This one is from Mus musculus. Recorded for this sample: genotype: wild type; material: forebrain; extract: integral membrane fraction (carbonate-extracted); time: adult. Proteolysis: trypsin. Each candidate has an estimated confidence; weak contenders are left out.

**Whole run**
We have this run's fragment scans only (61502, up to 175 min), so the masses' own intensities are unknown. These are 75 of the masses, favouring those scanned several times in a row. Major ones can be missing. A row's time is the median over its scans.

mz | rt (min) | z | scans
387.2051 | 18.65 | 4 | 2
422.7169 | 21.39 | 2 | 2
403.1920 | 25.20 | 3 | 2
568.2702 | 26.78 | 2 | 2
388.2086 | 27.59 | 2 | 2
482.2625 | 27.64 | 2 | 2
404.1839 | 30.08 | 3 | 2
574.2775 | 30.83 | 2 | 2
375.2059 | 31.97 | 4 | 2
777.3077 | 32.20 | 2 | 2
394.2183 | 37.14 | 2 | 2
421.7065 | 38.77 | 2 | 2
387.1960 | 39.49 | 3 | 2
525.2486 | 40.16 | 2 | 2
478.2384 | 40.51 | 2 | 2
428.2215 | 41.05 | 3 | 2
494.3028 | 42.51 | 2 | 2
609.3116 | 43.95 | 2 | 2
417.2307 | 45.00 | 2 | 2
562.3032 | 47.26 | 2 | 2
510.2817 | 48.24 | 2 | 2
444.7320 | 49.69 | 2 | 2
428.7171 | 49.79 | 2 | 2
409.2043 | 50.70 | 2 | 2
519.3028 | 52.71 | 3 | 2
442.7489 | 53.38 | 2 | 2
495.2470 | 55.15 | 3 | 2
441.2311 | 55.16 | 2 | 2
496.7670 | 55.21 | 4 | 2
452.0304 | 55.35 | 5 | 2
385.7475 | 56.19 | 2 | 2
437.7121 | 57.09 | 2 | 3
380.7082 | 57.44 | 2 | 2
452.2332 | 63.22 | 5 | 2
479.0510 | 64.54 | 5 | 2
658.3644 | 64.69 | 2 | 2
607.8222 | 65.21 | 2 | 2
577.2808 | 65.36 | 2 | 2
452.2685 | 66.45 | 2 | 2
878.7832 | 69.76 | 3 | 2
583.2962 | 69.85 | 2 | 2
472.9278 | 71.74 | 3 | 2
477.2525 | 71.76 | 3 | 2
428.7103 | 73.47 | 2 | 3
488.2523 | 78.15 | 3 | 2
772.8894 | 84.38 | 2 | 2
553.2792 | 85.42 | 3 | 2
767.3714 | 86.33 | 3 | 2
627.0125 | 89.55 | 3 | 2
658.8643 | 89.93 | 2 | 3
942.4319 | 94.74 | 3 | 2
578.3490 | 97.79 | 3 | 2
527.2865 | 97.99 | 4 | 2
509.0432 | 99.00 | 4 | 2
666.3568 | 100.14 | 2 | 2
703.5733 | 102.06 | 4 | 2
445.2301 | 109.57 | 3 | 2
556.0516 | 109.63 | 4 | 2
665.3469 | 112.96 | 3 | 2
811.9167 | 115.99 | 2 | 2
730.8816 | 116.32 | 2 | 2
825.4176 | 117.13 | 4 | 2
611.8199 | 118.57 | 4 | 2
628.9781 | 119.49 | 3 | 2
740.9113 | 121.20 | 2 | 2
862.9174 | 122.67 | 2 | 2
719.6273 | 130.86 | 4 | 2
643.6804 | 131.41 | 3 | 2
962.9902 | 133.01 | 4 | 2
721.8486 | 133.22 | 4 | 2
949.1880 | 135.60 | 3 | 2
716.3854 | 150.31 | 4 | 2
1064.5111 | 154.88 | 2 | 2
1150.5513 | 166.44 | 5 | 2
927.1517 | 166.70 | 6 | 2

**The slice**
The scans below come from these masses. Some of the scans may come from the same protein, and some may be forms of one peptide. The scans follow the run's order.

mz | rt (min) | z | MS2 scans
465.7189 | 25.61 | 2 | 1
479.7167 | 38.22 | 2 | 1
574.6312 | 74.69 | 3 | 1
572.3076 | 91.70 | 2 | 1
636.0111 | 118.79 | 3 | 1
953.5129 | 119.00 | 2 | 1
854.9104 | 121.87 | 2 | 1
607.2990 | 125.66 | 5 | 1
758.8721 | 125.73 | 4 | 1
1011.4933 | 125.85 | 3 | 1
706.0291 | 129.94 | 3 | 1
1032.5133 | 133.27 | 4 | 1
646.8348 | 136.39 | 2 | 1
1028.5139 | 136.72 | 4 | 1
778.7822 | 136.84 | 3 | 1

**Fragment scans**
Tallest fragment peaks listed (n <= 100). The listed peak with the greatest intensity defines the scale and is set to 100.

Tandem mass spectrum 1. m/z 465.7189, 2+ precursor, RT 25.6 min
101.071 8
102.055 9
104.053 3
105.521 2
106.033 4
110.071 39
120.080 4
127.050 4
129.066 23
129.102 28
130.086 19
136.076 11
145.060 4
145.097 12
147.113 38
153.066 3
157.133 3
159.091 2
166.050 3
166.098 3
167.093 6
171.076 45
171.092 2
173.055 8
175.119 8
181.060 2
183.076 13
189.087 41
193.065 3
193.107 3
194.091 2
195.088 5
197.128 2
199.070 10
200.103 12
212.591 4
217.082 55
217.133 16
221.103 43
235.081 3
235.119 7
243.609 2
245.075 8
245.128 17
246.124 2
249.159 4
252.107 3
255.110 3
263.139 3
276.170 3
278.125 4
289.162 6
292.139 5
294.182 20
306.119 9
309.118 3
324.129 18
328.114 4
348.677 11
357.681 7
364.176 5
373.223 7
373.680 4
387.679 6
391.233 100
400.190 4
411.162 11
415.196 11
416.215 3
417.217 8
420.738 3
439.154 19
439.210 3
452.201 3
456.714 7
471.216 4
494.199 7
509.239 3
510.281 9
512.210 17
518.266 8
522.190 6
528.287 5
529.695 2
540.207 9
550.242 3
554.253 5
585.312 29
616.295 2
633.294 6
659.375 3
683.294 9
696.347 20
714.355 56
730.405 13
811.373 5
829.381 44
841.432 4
Explained peaks: y1 +K (147.11); y2 +F (294.18); y3 +P (391.23); y4 +H (528.29); y5 +G (585.31); y6 +E (714.36); y6(2+) (357.68); y7 +D (829.38); y7(2+) (415.20); b2 +TD (217.08); b5 +EGH (540.21); y1-H2O (129.10); y1-NH3 (130.09); y2-H2O (276.17); y3-H2O (373.22); y4-H2O (510.28); y6-H2O (696.35); y6-H2O(2+) (348.68); y7-H2O (811.37); b2-H2O (199.07); b3-H2O (328.11); b5-H2O (522.19); a2 (189.09); a5 (512.21); parent-H2O(2+) (456.71); internal GH-CO (167.09); internal GH (195.09); internal PF-CO (217.13); internal HP (235.12); internal DE (245.08); internal PF (245.13); internal GHP (292.14); internal EGH-H2O (306.12); internal EGH (324.13); internal DEGH (439.15); internal GHPF (439.21); imm(E) (102.06); imm(H) (110.07); imm(F) (120.08)
Candidate sequences:
  TDEGHPFK [very high]
Source protein: Reticulon-1 (Rtn1, Q8K0T0)

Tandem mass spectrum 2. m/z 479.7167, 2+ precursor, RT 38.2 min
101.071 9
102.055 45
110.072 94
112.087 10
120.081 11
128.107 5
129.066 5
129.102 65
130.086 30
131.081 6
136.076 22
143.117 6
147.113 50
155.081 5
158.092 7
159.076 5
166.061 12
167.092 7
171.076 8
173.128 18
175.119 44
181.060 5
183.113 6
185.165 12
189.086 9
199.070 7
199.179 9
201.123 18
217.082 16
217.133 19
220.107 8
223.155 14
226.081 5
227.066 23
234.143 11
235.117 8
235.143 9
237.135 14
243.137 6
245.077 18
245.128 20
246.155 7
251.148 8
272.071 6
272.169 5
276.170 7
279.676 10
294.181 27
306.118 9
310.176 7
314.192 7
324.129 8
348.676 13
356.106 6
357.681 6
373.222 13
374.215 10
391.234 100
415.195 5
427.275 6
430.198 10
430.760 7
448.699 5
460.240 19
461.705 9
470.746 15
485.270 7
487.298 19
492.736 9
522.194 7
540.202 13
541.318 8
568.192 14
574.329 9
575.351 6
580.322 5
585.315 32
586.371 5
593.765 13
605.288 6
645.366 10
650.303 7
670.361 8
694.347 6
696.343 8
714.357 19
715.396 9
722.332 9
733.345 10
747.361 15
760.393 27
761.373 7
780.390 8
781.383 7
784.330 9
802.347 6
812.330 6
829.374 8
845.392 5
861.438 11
Relative to scan 1, the neutral mass is about 28.00 Da heavier. Shared peaks include scan 1's y1, y2, y3, y5, y6, y6(2+) and y7(2+). Shifted by that mass: scan 1's b2 to 245.08.
Explained peaks: y1 +K (147.11); y2 +F (294.18); y3 +P (391.23); y5 +GH (585.32); y6 +E (714.36); y6(2+) (357.68); y7(2+) +D (415.20); b2 +(+27.99)-TD (245.08); y1-H2O (129.10); y1-NH3 (130.09); y2-H2O (276.17); y3-H2O (373.22); y6-H2O (696.34); y6-H2O(2+) (348.68); b2-H2O (227.07); b3-H2O (356.11); b6-H2O(2+) (324.13); a1 (102.06); a2 (217.08); internal PF-CO (217.13); internal HP (235.12); internal PF (245.13); imm(H) (110.07); imm(F) (120.08)
Candidate sequences:
  (+27.99)-TDEGHPFK [moderate]
  T(+27.99)DEGHPFK [very low]
Same sequence; the site is what is uncertain.
Source protein: Reticulon-1 (Rtn1, Q8K0T0)

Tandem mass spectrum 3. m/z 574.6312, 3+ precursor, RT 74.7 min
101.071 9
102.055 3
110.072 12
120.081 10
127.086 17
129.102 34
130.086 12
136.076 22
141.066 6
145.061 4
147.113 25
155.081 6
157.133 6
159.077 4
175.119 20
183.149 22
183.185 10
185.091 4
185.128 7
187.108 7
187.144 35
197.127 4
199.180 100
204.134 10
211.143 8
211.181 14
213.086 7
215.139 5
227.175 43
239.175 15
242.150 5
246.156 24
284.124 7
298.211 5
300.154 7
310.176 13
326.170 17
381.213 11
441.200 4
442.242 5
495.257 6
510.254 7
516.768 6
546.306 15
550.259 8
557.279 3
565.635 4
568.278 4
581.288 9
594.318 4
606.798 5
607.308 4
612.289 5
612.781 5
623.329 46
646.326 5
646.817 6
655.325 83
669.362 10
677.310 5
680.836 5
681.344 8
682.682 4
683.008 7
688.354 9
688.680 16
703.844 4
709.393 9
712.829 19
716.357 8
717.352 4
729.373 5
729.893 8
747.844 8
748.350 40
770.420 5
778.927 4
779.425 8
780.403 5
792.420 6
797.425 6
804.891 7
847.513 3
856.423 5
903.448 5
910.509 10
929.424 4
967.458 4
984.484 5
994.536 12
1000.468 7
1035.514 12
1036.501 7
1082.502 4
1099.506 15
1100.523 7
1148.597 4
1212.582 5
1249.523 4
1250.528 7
Explained peaks: y1 +K (147.11); y2 +Y (310.18); y3 +A (381.21); y4 +E (510.25); y5 +A (581.29); y6 +K (709.39); y7 +M(+15.99) (856.42); y8 +Q (984.48); y9 +D (1099.51); y9(2+) (550.26); y10 +L (1212.58); y10(2+) (606.80); y11(2+) +P (655.33); y12(2+) +D (712.83); y13(2+) +A (748.35); y14(2+) +L (804.89); b2 +IL (227.18); b3 +A (298.21); y1-H2O (129.10); y1-NH3 (130.09); y7-CH4SO (792.42); y8-NH3 (967.46); y9-CH4SO (1035.51); y10-CH4SO (1148.60); y11-CH4SO(2+) (623.33); y11-H2O(2+) (646.33); y11-NH3(2+) (646.82); y12-CH4SO(2+) (680.84); y13-CH4SO(2+) (716.36); a2 (199.18); internal LA-CO (157.13); internal PL-CO (183.15); internal DP-CO (185.09); internal LA (185.13); internal PL (211.14); internal DP (213.09); internal ADP (284.12); internal LAD (300.15); internal DPL (326.17); internal DPLD (441.20); imm(Q) (101.07); imm(E) (102.06); imm(Y) (136.08)
Candidate sequences:
  ILADPLDQM(+15.99)KAEAYK [very high]
Source protein: Reticulon-1 (Rtn1, Q8K0T0)

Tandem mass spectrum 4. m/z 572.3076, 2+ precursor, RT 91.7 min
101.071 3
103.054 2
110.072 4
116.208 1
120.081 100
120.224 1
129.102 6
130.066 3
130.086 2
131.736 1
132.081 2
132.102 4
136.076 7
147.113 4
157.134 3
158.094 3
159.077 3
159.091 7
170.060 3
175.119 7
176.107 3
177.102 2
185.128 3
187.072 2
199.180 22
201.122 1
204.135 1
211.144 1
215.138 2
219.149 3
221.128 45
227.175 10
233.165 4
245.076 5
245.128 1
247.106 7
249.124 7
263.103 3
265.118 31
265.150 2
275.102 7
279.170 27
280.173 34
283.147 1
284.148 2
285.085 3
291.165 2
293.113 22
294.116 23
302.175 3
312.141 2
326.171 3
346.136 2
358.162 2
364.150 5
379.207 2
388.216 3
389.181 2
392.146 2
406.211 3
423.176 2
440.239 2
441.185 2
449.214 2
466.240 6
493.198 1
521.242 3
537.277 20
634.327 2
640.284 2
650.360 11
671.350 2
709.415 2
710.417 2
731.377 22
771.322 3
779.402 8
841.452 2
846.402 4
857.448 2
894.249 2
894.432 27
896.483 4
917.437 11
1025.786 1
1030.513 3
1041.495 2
Relative to scan 3, this peptide measures about 578.27 Da lighter. Recurring here: scan 3's b2 and y1. Moved by the same mass: scan 3's y8 to 406.21 (y3 here), y9 to 521.24 (y4 here).
Explained peaks: y1 +K (147.11); y3 +QM (406.21); y4 +D (521.24); y5 +L (634.33); y6 +P (731.38); y7 +D (846.40); y8 +A (917.44); y9 +L (1030.51); b2 +IL (227.18); y1-H2O (129.10); y1-NH3 (130.09); y3-NH3 (389.18); a2 (199.18); imm(Q) (101.07)
Candidate sequences:
  ILADPLDQMK [high]
Source protein: Reticulon-1 (Rtn1, Q8K0T0)

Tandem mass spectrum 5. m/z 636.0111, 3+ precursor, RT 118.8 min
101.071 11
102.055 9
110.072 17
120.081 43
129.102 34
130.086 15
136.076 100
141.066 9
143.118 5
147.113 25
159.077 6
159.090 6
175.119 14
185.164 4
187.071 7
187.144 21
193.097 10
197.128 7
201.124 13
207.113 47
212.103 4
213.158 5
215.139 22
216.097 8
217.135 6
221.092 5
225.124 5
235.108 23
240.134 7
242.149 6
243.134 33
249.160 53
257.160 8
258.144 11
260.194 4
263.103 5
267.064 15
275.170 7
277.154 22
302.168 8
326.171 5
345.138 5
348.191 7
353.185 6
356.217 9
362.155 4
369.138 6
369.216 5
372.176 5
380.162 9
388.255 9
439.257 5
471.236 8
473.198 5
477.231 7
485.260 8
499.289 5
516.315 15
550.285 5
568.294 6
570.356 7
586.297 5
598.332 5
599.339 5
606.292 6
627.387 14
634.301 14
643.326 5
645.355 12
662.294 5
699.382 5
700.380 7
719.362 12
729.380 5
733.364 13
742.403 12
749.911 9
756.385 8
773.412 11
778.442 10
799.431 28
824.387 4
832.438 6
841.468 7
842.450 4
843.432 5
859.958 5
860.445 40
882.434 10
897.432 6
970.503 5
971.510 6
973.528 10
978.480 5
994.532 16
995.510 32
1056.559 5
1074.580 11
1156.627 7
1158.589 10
Explained peaks: y1 +K (147.11); y2 +Q (275.17); y3 +I (388.26); y4 +Q (516.32); y5 +E (645.36); y6 +Q (773.41); y7 +S (860.45); y8 +L (973.53); y9 +T (1074.58); b2 +AY (235.11); b3 +L (348.19); b4 +E (477.23); b6 +LE (719.36); b7 +I (832.44); y1-H2O (129.10); y1-NH3 (130.09); y2-H2O (257.16); y2-NH3 (258.14); y4-NH3 (499.29); y6-NH3 (756.39); y9-H2O (1056.56); a2 (207.11); internal TLS (302.17); internal SQE (345.14); internal LEL (356.22); internal ELE (372.18); internal SQEQ (473.20); internal LELE (485.26); imm(Q) (101.07); imm(E) (102.06); imm(Y) (136.08)
Candidate sequences:
  AYLELEITLSQEQIQK [very high]
Source protein: Reticulon-1 (Rtn1, Q8K0T0)

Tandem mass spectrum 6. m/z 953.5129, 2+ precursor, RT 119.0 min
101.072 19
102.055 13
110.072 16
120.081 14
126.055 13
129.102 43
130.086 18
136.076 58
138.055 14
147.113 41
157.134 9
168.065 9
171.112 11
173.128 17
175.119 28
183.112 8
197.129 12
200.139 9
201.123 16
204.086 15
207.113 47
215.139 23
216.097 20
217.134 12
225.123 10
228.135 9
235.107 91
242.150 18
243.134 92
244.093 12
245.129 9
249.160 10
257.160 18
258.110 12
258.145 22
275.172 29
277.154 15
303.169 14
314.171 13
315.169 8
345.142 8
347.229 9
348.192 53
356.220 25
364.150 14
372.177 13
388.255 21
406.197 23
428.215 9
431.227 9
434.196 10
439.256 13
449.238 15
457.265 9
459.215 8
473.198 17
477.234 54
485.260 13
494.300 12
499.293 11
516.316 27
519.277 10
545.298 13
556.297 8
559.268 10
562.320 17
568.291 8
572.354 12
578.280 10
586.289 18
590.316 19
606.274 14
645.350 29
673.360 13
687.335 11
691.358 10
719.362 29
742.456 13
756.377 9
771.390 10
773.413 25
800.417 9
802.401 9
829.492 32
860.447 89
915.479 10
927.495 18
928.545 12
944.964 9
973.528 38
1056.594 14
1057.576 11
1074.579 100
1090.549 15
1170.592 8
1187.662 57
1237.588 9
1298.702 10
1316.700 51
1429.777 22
The same neutral mass as scan 5, in a different charge state and at about the same time. The peaks in common include scan 5's y2, y3, y4, y5, y6, y7, y8 and y9.
Explained peaks: y1 +K (147.11); y2 +Q (275.17); y3 +I (388.26); y4 +Q (516.32); y5 +E (645.35); y6 +Q (773.41); y7 +S (860.45); y8 +L (973.53); y9 +T (1074.58); y10 +I (1187.66); y11 +E (1316.70); y12 +L (1429.78); b2 +AY (235.11); b3 +L (348.19); b4 +E (477.23); b5 +L (590.32); b6 +E (719.36); y1-H2O (129.10); y1-NH3 (130.09); y2-H2O (257.16); y2-NH3 (258.15); y4-NH3 (499.29); y11-H2O (1298.70); b8-H2O (915.48); a2 (207.11); a4 (449.24); a5 (562.32); internal LS-CO (173.13); internal LS-H2O (183.11); internal IT-H2O (197.13); internal LS (201.12); internal IT (215.14); internal SQ (216.10); internal LE-H2O (225.12); internal QI (242.15); internal LE (243.13); internal YL-CO (249.16); internal QE (258.11); internal YL (277.15); internal SQE (345.14); internal LEL (356.22); internal ELE (372.18); internal YLE (406.20); internal LEIT (457.27); internal SQEQ (473.20); internal LELE (485.26); internal YLEL (519.28); imm(Q) (101.07); imm(E) (102.06); imm(Y) (136.08)
Candidate sequences:
  AYLELEITLSQEQIQK [very high]
Source protein: Reticulon-1 (Rtn1, Q8K0T0)

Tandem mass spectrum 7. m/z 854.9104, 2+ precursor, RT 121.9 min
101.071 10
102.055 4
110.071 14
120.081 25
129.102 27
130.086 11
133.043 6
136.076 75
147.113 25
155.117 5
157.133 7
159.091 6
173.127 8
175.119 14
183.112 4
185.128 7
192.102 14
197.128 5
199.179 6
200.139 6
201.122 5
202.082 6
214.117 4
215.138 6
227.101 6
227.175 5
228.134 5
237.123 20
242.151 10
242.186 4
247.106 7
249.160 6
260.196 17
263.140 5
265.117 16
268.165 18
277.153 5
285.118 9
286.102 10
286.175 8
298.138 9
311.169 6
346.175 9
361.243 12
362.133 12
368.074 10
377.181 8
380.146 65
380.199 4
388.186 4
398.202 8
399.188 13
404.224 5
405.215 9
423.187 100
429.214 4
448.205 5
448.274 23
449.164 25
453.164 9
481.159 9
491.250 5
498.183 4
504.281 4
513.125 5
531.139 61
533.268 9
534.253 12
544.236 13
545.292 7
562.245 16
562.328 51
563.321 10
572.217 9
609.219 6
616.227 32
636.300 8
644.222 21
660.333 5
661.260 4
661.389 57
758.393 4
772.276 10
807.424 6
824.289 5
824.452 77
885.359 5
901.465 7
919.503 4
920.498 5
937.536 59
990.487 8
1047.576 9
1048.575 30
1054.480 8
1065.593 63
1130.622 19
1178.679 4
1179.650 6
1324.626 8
Explained peaks: y1 +K (147.11); y2 +L (260.20); y3 +T (361.24); y4 +S (448.27); y6 +VN (661.39); y7 +Y (824.45); y8 +L (937.54); y9 +Q (1065.59); y10 +L (1178.68); b2 +YT (265.12); b3 +D (380.15); b4 +C(+47.98) (531.14); b5 +L (644.22); b6 +Q (772.28); b7 +L (885.36); y1-H2O (129.10); y1-NH3 (130.09); y2-H2O (242.19); y5-NH3 (545.29); y7-NH3 (807.42); y8-NH3 (920.50); y9-H2O (1047.58); y9-NH3 (1048.58); b2-H2O (247.11); b3-H2O (362.13); b4-H2O (513.13); a2 (237.12); a5 (616.23); internal TL-H2O (197.13); internal NS (202.08); internal VN (214.12); internal TL (215.14); internal LQ (242.15); internal LY-CO (249.16); internal YV (263.14); internal LY (277.15); internal TDC(+47.98) (368.07); internal YVN (377.18); internal QLY (405.22); internal TDC(+47.98)L (481.16); internal QLYV (504.28); imm(Q) (101.07); imm(Y) (136.08)
Candidate sequences:
  YTDC(+47.98)LQLYVNSTLK [high]
Source protein: Reticulon-1 (Rtn1, Q8K0T0)

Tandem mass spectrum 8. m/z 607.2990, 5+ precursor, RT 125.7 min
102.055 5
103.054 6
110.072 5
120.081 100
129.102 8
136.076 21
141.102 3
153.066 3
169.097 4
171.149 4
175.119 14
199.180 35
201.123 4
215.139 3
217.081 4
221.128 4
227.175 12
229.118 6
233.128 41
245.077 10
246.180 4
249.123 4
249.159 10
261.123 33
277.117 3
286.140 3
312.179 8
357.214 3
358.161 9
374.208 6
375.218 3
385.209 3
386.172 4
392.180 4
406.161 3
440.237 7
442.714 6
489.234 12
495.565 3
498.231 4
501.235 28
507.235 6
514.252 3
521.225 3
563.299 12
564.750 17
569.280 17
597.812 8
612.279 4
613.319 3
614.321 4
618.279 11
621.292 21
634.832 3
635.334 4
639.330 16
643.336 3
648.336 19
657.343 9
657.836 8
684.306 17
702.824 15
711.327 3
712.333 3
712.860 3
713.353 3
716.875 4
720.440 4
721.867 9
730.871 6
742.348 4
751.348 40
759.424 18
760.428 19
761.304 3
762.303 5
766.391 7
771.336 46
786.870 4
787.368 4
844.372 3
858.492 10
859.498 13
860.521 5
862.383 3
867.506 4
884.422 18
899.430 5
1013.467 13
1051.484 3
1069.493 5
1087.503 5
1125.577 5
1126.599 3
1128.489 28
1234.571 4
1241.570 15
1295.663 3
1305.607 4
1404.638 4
Explained peaks: y1 +R (175.12); y2 +H (312.18); y3 +Q (440.24); y4 +E (569.28); y5 +D (684.31); y6 +S (771.34); y6(2+) (386.17); y7 +L (884.42); y7(2+) (442.71); y8 +E (1013.47); y8(2+) (507.24); y9 +D (1128.49); y9(2+) (564.75); y10 +I (1241.57); y10(2+) (621.29); y11 +Y (1404.64); y11(2+) (702.82); y12(2+) +P (751.35); y12(3+) (501.24); y13(2+) +A (786.87); b2 +LI (227.18); b6 (720.44); b7 +F (867.51); b9(2+) +EE (563.30); b11(2+) +ST (657.34); b12(2+) +F (730.87); b13(2+) +A (766.39); y8-H2O(2+) (498.23); y10-H2O(2+) (612.28); y12-H2O(2+) (742.35); b10-H2O(2+) (597.81); b11-H2O (1295.66); b11-H2O(2+) (648.34); b12-H2O(2+) (721.87); a2 (199.18); internal AP-CO (141.10); internal AP (169.10); internal LS (201.12); internal ES (217.08); internal TF-CO (221.13); internal ID (229.12); internal PY-CO (233.13); internal DE (245.08); internal TF (249.12); internal PY (261.12); internal FE (277.12); internal IKD (357.21); internal IDE (358.16); internal PYI (374.21); internal YID (392.18); internal FEE (406.16); internal PYID (489.23); internal YIDE (521.23); internal PYIDE (618.28); imm(E) (102.06); imm(H) (110.07); imm(F) (120.08); imm(Y) (136.08); y13(2+) 13C (787.37)
Candidate sequences:
  LIKDHLFEESTFAPYIDELSDEQHR [very high]
Source protein: Reticulon-1 (Rtn1, Q8K0T0)

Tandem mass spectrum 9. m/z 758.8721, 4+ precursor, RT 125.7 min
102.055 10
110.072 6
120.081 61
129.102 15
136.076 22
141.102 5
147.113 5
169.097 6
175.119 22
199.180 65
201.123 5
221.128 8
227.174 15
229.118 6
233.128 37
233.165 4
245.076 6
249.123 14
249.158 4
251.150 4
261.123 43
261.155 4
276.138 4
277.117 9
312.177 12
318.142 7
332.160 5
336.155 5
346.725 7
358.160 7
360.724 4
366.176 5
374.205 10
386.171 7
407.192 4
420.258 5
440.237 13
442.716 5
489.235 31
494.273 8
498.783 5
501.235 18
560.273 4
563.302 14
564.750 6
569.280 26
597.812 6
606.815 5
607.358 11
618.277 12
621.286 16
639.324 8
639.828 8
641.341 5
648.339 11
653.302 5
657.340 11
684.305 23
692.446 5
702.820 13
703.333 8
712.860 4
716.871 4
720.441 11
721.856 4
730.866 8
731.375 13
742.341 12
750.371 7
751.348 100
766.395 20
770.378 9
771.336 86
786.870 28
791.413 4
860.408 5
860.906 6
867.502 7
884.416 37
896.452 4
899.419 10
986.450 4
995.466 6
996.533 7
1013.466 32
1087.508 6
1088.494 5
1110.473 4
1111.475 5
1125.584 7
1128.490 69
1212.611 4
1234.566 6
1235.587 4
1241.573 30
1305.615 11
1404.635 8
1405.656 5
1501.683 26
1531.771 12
The same neutral mass as scan 8, in a different charge state and at about the same time. Shared peaks include that scan's y9(2+), y10, y10(2+), y11, y11(2+), y12(2+), y12(3+) and y13(2+).
Explained peaks: y1 +R (175.12); y2 +H (312.18); y3 +Q (440.24); y4 +E (569.28); y5 +D (684.31); y6 +S (771.34); y6(2+) (386.17); y7 +L (884.42); y7(2+) (442.72); y8 +E (1013.47); y9 +D (1128.49); y9(2+) (564.75); y10 +I (1241.57); y10(2+) (621.29); y11 +Y (1404.64); y11(2+) (702.82); y12 +P (1501.68); y12(2+) (751.35); y12(3+) (501.24); y13(2+) +A (786.87); y14(2+) +F (860.41); b2 +LI (227.17); b5 +KDH (607.36); b6 +L (720.44); b6(2+) (360.72); b7 +F (867.50); b8 +E (996.53); b8(2+) (498.78); b9 +E (1125.58); b9(2+) (563.30); b10 +S (1212.61); b10(2+) (606.82); b11(2+) +T (657.34); b12(2+) +F (730.87); b13 +A (1531.77); b13(2+) (766.40); b15(2+) +PY (896.45); y4-H2O(2+) (276.14); y8-H2O (995.47); y9-H2O (1110.47); y9-NH3 (1111.48); y12-H2O(2+) (742.34); b10-H2O(2+) (597.81); b11-H2O(2+) (648.34); b12-H2O(2+) (721.86); a2 (199.18); a6 (692.45); internal AP-CO (141.10); internal AP (169.10); internal LS (201.12); internal TF-CO (221.13); internal ID (229.12); internal PY-CO (233.13); internal DE (245.08); internal TF (249.12); internal HL (251.15); internal PY (261.12); internal FE (277.12); internal STF-H2O (318.14); internal APY (332.16); internal STF (336.16); internal IDE (358.16); internal DHL (366.18); internal PYI (374.21); internal STFA (407.19); internal PYID (489.24); internal IKDH (494.27); internal PYIDE (618.28); imm(E) (102.06); imm(H) (110.07); imm(F) (120.08); imm(Y) (136.08); y14(2+) 13C (860.91)
Candidate sequences:
  LIKDHLFEESTFAPYIDELSDEQHR [very high]
Source protein: Reticulon-1 (Rtn1, Q8K0T0)

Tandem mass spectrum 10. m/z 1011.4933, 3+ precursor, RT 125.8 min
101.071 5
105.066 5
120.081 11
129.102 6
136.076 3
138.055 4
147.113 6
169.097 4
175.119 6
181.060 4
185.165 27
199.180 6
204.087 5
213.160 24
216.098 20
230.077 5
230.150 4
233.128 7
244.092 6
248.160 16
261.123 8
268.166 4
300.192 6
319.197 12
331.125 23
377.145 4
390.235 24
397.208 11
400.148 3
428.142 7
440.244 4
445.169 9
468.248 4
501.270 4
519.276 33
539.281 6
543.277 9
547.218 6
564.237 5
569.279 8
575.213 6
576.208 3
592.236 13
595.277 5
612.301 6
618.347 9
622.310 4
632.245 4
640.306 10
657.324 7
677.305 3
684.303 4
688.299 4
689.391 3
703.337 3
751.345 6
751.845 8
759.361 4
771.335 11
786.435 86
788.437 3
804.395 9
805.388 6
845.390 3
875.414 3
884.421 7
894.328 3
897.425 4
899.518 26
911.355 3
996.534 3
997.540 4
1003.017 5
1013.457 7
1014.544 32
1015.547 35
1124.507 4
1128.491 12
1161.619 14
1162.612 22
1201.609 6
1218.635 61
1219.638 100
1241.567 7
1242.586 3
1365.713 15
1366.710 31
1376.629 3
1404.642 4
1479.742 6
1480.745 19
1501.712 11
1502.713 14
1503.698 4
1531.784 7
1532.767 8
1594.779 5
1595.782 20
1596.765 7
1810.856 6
The same neutral mass as scan 8, at another charge and at about the same time. The peaks in common include that scan's y5, y6, y7, y8, y9, y10, y11 and y12(2+).
Explained peaks: y1 +R (175.12); y3 +QH (440.24); y4 +E (569.28); y5 +D (684.30); y6 +S (771.34); y7 +L (884.42); y8 +E (1013.46); y9 +D (1128.49); y10 +I (1241.57); y11 +Y (1404.64); y12 +P (1501.71); y12(2+) (751.35); b8 (996.53); b13 (1531.78); a2 (199.18); imm(Q) (101.07); imm(F) (120.08); imm(Y) (136.08); y12(2+) 13C (751.85); b8 13C (997.54); y12 13C (1502.71)
Candidate sequences:
  LIKDHLFEESTFAPYIDELSDEQHR [high]
Source protein: Reticulon-1 (Rtn1, Q8K0T0)
Likely interfering peptide: LVSQDNFGFDLPAVEAATK [z=2] - y1 (147.11); b2 (213.16); y2 (248.16); b3 (300.19); y3 (319.20); y4 (390.24); y5 (519.28); b5 (543.28); y6 (618.35); b6 (657.32); y8 (786.44); y9 (899.52); y10 (1014.54); y11 (1161.62); y12 (1218.64); y14 (1479.74); y15 (1594.78)

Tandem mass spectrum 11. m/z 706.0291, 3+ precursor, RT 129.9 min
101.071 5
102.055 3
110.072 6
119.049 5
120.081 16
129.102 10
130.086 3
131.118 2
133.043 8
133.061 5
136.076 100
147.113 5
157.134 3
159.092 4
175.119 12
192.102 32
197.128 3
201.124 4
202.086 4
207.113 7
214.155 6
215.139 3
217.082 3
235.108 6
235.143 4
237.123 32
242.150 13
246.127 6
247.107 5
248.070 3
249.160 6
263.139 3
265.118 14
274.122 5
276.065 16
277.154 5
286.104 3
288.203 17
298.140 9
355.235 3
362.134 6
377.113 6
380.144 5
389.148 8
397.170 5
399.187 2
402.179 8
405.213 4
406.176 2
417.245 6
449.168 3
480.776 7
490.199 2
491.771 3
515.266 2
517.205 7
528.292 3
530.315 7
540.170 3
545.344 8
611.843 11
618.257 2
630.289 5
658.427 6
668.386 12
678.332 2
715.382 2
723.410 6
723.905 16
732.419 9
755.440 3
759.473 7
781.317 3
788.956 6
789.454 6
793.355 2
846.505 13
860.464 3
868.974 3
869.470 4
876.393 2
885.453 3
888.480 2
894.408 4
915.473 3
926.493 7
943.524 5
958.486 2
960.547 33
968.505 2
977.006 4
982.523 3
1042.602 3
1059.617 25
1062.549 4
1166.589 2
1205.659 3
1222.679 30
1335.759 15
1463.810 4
Explained peaks: y1 +R (175.12); y2 +L (288.20); y3 +E (417.25); y4 +K (545.34); y5 +L (658.43); y6 +T (759.47); y7 +S (846.51); y8 +N (960.55); y8(2+) (480.78); y9 +V (1059.62); y9(2+) (530.32); y10 +Y (1222.68); y10(2+) (611.84); y11 +L (1335.76); y11(2+) (668.39); y12 +Q (1463.81); y12(2+) (732.42); y13(2+) +L (788.96); y14(2+) +C(+57.02) (868.97); y15(2+) +D (926.49); y16(2+) +T (977.01); b2 +YT (265.12); b3 +D (380.14); b4 +C(+57.02) (540.17); b6 +LQ (781.32); b7 +L (894.41); y8-NH3 (943.52); y9-NH3 (1042.60); y10-NH3 (1205.66); y12-H2O(2+) (723.41); y12-NH3(2+) (723.91); y14-NH3(2+) (860.46); y16-NH3(2+) (968.51); b2-H2O (247.11); b3-H2O (362.13); b7-H2O (876.39); a2 (237.12); internal TL-H2O (197.13); internal LQ-CO (214.16); internal TL (215.14); internal TD (217.08); internal YV-CO (235.14); internal LQ (242.15); internal C(+57.02)L-CO (246.13); internal DC(+57.02)-CO (248.07); internal LY-CO (249.16); internal YV (263.14); internal C(+57.02)L (274.12); internal DC(+57.02) (276.07); internal LY (277.15); internal LQL (355.24); internal TDC(+57.02) (377.11); internal DC(+57.02)L (389.15); internal C(+57.02)LQ (402.18); internal QLY (405.21); internal TDC(+57.02)L (490.20); internal C(+57.02)LQL (515.27); internal DC(+57.02)LQ (517.21); imm(Q) (101.07); imm(E) (102.06); imm(C(cam)) (133.04); imm(Y) (136.08); y13(2+) 13C (789.45); y14(2+) 13C (869.47)
Candidate sequences:
  YTDC(+57.02)LQLYVNSTLKELR [very high]
Source protein: Reticulon-1 (Rtn1, Q8K0T0)

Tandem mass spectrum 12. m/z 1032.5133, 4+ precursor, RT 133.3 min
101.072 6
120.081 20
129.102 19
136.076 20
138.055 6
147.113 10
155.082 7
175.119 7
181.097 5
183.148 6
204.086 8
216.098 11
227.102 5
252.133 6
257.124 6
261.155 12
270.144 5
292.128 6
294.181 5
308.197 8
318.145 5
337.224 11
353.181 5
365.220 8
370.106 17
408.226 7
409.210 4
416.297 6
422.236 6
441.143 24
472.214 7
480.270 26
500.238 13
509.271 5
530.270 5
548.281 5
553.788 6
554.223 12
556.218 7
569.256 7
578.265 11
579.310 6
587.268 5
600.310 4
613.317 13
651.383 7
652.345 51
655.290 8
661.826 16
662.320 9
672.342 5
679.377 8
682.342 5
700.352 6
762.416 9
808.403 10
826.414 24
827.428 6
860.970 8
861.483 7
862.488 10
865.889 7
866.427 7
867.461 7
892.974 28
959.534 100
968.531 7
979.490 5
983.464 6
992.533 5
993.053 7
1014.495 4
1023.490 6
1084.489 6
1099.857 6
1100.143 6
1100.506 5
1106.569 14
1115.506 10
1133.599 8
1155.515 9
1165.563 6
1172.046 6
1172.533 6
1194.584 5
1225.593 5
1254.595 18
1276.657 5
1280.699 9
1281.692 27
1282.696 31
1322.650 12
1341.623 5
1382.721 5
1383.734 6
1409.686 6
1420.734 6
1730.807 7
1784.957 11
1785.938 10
Explained peaks: y1 +K (147.11); y2 +N (261.16); y3 +F (408.23); y5 +PF (652.35); y7 +PL (862.49); y8 +P (959.53); y8(2+) (480.27); y9 +M(+15.99) (1106.57); y9(2+) (553.79); y11 +GL (1276.66); y13 +GS (1420.73); y17 (1784.96); y17(2+) (892.97); b2 +SQ (216.10); b4 +QQ (472.21); b5 +K (600.31); b7 +PE (826.41); b9 +EE (1084.49); b10 +A (1155.52); b10(2+) (578.27); b11 +V (1254.60); b12 +S (1341.62); b16(2+) (865.89); b21(2+) (1115.51); b22(2+) +I (1172.05); y1-H2O (129.10); y17-CH4SO(2+) (860.97); b7-H2O (808.40); b10-H2O(2+) (569.26); b12-H2O(2+) (662.32); internal PG (155.08); internal PE (227.10); internal PGP (252.13); internal QQ (257.12); internal PTA (270.14); internal PPL (308.20); internal IPGP (365.22); internal PGPLG (422.24); internal PTATE (500.24); internal PGPLGS (509.27); internal PTATEI (613.32); internal PEEEAV (655.29); imm(Q) (101.07); imm(F) (120.08)
Candidate sequences:
  SQQQKPEEEAVSSSQSPTATEIPGPLGSGLM(+15.99)PPLPFFNK [very high]
Source protein: Reticulon-1 (Rtn1, Q8K0T0)

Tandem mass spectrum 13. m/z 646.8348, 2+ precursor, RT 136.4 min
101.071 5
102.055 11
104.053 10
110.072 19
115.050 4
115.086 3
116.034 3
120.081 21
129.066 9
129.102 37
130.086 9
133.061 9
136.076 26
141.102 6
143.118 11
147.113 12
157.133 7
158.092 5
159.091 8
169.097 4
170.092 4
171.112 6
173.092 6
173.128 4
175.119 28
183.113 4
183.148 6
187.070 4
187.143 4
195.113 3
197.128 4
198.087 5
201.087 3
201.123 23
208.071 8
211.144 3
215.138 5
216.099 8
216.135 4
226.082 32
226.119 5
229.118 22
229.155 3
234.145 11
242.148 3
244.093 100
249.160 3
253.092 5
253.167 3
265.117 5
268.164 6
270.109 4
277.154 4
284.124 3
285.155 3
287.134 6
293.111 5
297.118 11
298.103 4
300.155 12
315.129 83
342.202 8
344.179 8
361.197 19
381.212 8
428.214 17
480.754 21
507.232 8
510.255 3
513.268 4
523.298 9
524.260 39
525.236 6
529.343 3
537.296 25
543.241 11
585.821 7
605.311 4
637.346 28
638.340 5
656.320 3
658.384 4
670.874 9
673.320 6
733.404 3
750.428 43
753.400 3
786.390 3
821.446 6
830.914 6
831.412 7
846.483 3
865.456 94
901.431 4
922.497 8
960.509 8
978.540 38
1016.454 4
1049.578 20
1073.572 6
Explained peaks: y1 +R (175.12); y2 +W (361.20); y3 +Y (524.26); y4 +L (637.35); y5 +L (750.43); y6 +D (865.46); y7 +I (978.54); y8 +A (1049.58); b1 +(+27.99)-S (116.03); b2 +Q (244.09); b3 +A (315.13); b4 +I (428.21); b5 +D (543.24); b6 +L (656.32); y1-NH3 (158.09); y3-NH3 (507.23); y5-NH3 (733.40); b2-H2O (226.08); b3-H2O (297.12); b3-NH3 (298.10); a2 (216.10); a3 (287.13); internal ID-CO (201.12); internal ID (229.12); internal LY-CO (249.16); internal LY (277.15); internal AID (300.16); internal IDL (342.20); imm(Q) (101.07); imm(Y) (136.08); imm(W) (159.09)
Candidate sequences:
  (+27.99)-SQAIDLLYWR [moderate]
  S(+27.99)QAIDLLYWR [very low]
Same sequence; the site is what is uncertain.
Source protein: a variant or close relative of Reticulon-1 (Rtn1, Q8K0T0)

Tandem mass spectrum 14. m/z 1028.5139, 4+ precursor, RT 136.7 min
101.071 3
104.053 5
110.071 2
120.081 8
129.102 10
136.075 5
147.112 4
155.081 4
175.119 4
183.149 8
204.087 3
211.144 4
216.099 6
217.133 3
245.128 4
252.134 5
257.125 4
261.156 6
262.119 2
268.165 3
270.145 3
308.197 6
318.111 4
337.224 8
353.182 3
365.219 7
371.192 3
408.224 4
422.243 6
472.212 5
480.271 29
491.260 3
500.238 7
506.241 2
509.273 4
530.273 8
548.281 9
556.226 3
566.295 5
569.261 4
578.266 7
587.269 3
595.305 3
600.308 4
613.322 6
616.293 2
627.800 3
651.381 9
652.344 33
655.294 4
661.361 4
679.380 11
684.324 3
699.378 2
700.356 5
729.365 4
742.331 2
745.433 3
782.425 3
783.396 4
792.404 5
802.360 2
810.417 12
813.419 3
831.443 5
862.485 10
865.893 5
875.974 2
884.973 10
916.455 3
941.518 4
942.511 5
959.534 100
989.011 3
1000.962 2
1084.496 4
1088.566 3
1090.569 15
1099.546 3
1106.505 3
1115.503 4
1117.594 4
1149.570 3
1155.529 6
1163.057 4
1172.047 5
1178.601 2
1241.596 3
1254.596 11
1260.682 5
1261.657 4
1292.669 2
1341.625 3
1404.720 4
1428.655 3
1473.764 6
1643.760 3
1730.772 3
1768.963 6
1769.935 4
Compared with scan 12, this peptide measures about 16.00 Da lighter. The peaks in common include that scan's b22(2+), y1, y2, y3, y5, y7, y8 and y8(2+). Shifted by that mass, divided by the ion's charge: that scan's y9 to 1090.57, y11 to 1260.68, y13 to 1404.72, y17 to 1768.96, y17(2+) to 884.97.
Explained peaks: y1 +K (147.11); y2 +N (261.16); y3 +F (408.22); y5 +PF (652.34); y7 +PL (862.49); y8 +P (959.53); y8(2+) (480.27); y9 +M (1090.57); y11 +GL (1260.68); y13 +GS (1404.72); y17 (1768.96); y17(2+) (884.97); y18(2+) +I (941.52); b2 +SQ (216.10); b4 +QQ (472.21); b5 +K (600.31); b9 (1084.50); b10 +A (1155.53); b10(2+) (578.27); b11 +V (1254.60); b11(2+) (627.80); b12 +S (1341.63); b13 +S (1428.66); b15 +SQ (1643.76); b16 +S (1730.77); b16(2+) (865.89); b21(2+) (1115.50); b22(2+) +I (1172.05); y1-H2O (129.10); y8-NH3 (942.51); y17-H2O(2+) (875.97); b10-H2O(2+) (569.26); b21-H2O(2+) (1106.51); b22-H2O(2+) (1163.06); internal PG (155.08); internal IP-CO (183.15); internal IP (211.14); internal PF-CO (217.13); internal PF (245.13); internal PGP (252.13); internal QQ (257.13); internal FN (262.12); internal IPG (268.17); internal PTA (270.15); internal PPL (308.20); internal IPGP (365.22); internal PTAT (371.19); internal PTATE (500.24); internal PFFN (506.24); internal PGPLGS (509.27); internal PEEEA (556.23); internal PTATEI (613.32); internal PEEEAV (655.29); imm(Q) (101.07); imm(M) (104.05); imm(F) (120.08)
Candidate sequences:
  SQQQKPEEEAVSSSQSPTATEIPGPLGSGLMPPLPFFNK [very high]
Source protein: Reticulon-1 (Rtn1, Q8K0T0)

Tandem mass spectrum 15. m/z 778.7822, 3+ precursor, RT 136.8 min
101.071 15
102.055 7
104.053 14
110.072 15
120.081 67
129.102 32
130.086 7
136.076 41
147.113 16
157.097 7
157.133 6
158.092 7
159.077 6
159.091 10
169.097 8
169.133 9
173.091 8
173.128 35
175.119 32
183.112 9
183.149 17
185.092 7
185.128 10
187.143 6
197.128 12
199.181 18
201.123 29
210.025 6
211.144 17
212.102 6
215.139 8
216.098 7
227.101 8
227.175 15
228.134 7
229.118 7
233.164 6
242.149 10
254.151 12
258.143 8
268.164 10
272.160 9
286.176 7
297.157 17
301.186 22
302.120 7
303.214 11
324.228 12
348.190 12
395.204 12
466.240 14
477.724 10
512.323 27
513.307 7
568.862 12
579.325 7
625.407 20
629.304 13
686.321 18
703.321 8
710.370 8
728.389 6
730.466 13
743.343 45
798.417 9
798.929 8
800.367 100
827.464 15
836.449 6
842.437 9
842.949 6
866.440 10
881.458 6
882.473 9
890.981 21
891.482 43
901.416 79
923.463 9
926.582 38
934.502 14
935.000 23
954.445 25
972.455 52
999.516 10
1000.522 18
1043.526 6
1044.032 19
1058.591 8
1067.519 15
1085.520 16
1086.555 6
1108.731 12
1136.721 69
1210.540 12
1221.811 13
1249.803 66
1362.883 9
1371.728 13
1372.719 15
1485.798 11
Explained peaks: y1 +R (175.12); y3 +GY (395.20); y4 +A (466.24); y5 +Y (629.30); y6 +G (686.32); y7 +G (743.34); y8 +G (800.37); y9 +T (901.42); y10 +A (972.46); b2 +SL (201.12); b3 +F (348.19); b6 +LLR (730.47); b8 +PV (926.58); b9(2+) +P (512.32); b10 +I (1136.72); b10(2+) (568.86); b11 +L (1249.80); b11(2+) (625.41); b12 +L (1362.88); y1-NH3 (158.09); y10-H2O (954.45); y10-H2O(2+) (477.72); y11-H2O (1067.52); b2-H2O (183.11); a2 (173.13); a10 (1108.73); a11 (1221.81); internal LA-CO (157.13); internal TG (159.08); internal PV-CO (169.13); internal AT (173.09); internal PI-CO (183.15); internal LA (185.13); internal PV (197.13); internal LL-CO (199.18); internal PI (211.14); internal TGG (216.10); internal LL (227.18); internal LAT-H2O (268.16); internal LAT (286.18); internal PIL (324.23); imm(F) (120.08); imm(Y) (136.08)
Candidate sequences:
  SLFLLRPVPILLATGGGYAGYR [very high]
Source protein: Phosphatidylserine decarboxylase proenzyme, mitochondrial (Pisd, Q8BSF4)

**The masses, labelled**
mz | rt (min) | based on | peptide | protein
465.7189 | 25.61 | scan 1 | TDEGHPFK | Rtn1
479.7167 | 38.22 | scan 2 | (+27.99)-TDEGHPFK (site uncertain) | Rtn1
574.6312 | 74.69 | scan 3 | ILADPLDQM(+15.99)KAEAYK | Rtn1
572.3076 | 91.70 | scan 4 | ILADPLDQMK | Rtn1
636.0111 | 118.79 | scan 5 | AYLELEITLSQEQIQK | Rtn1
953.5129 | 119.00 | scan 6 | AYLELEITLSQEQIQK | Rtn1
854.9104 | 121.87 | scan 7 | YTDC(+47.98)LQLYVNSTLK | Rtn1
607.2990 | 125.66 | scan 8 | LIKDHLFEESTFAPYIDELSDEQHR | Rtn1
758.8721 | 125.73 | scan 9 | LIKDHLFEESTFAPYIDELSDEQHR | Rtn1
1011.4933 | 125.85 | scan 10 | LIKDHLFEESTFAPYIDELSDEQHR | Rtn1
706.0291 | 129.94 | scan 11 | YTDC(+57.02)LQLYVNSTLKELR | Rtn1
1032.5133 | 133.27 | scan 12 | SQQQKPEEEAVSSSQSPTATEIPGPLGSGLM(+15.99)PPLPFFNK | Rtn1
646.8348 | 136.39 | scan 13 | (+27.99)-SQAIDLLYWR (site uncertain) | a variant or close relative of Rtn1
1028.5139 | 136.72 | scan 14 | SQQQKPEEEAVSSSQSPTATEIPGPLGSGLMPPLPFFNK | Rtn1
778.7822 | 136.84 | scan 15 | SLFLLRPVPILLATGGGYAGYR | Pisd

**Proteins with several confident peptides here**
- Scans 1, 2, 3, 4, 5, 6, 7, 8, 9, 10, 11, 12, 13 and 14: 9 peptides of Reticulon-1 (Rtn1, Q8K0T0) or of its close relatives.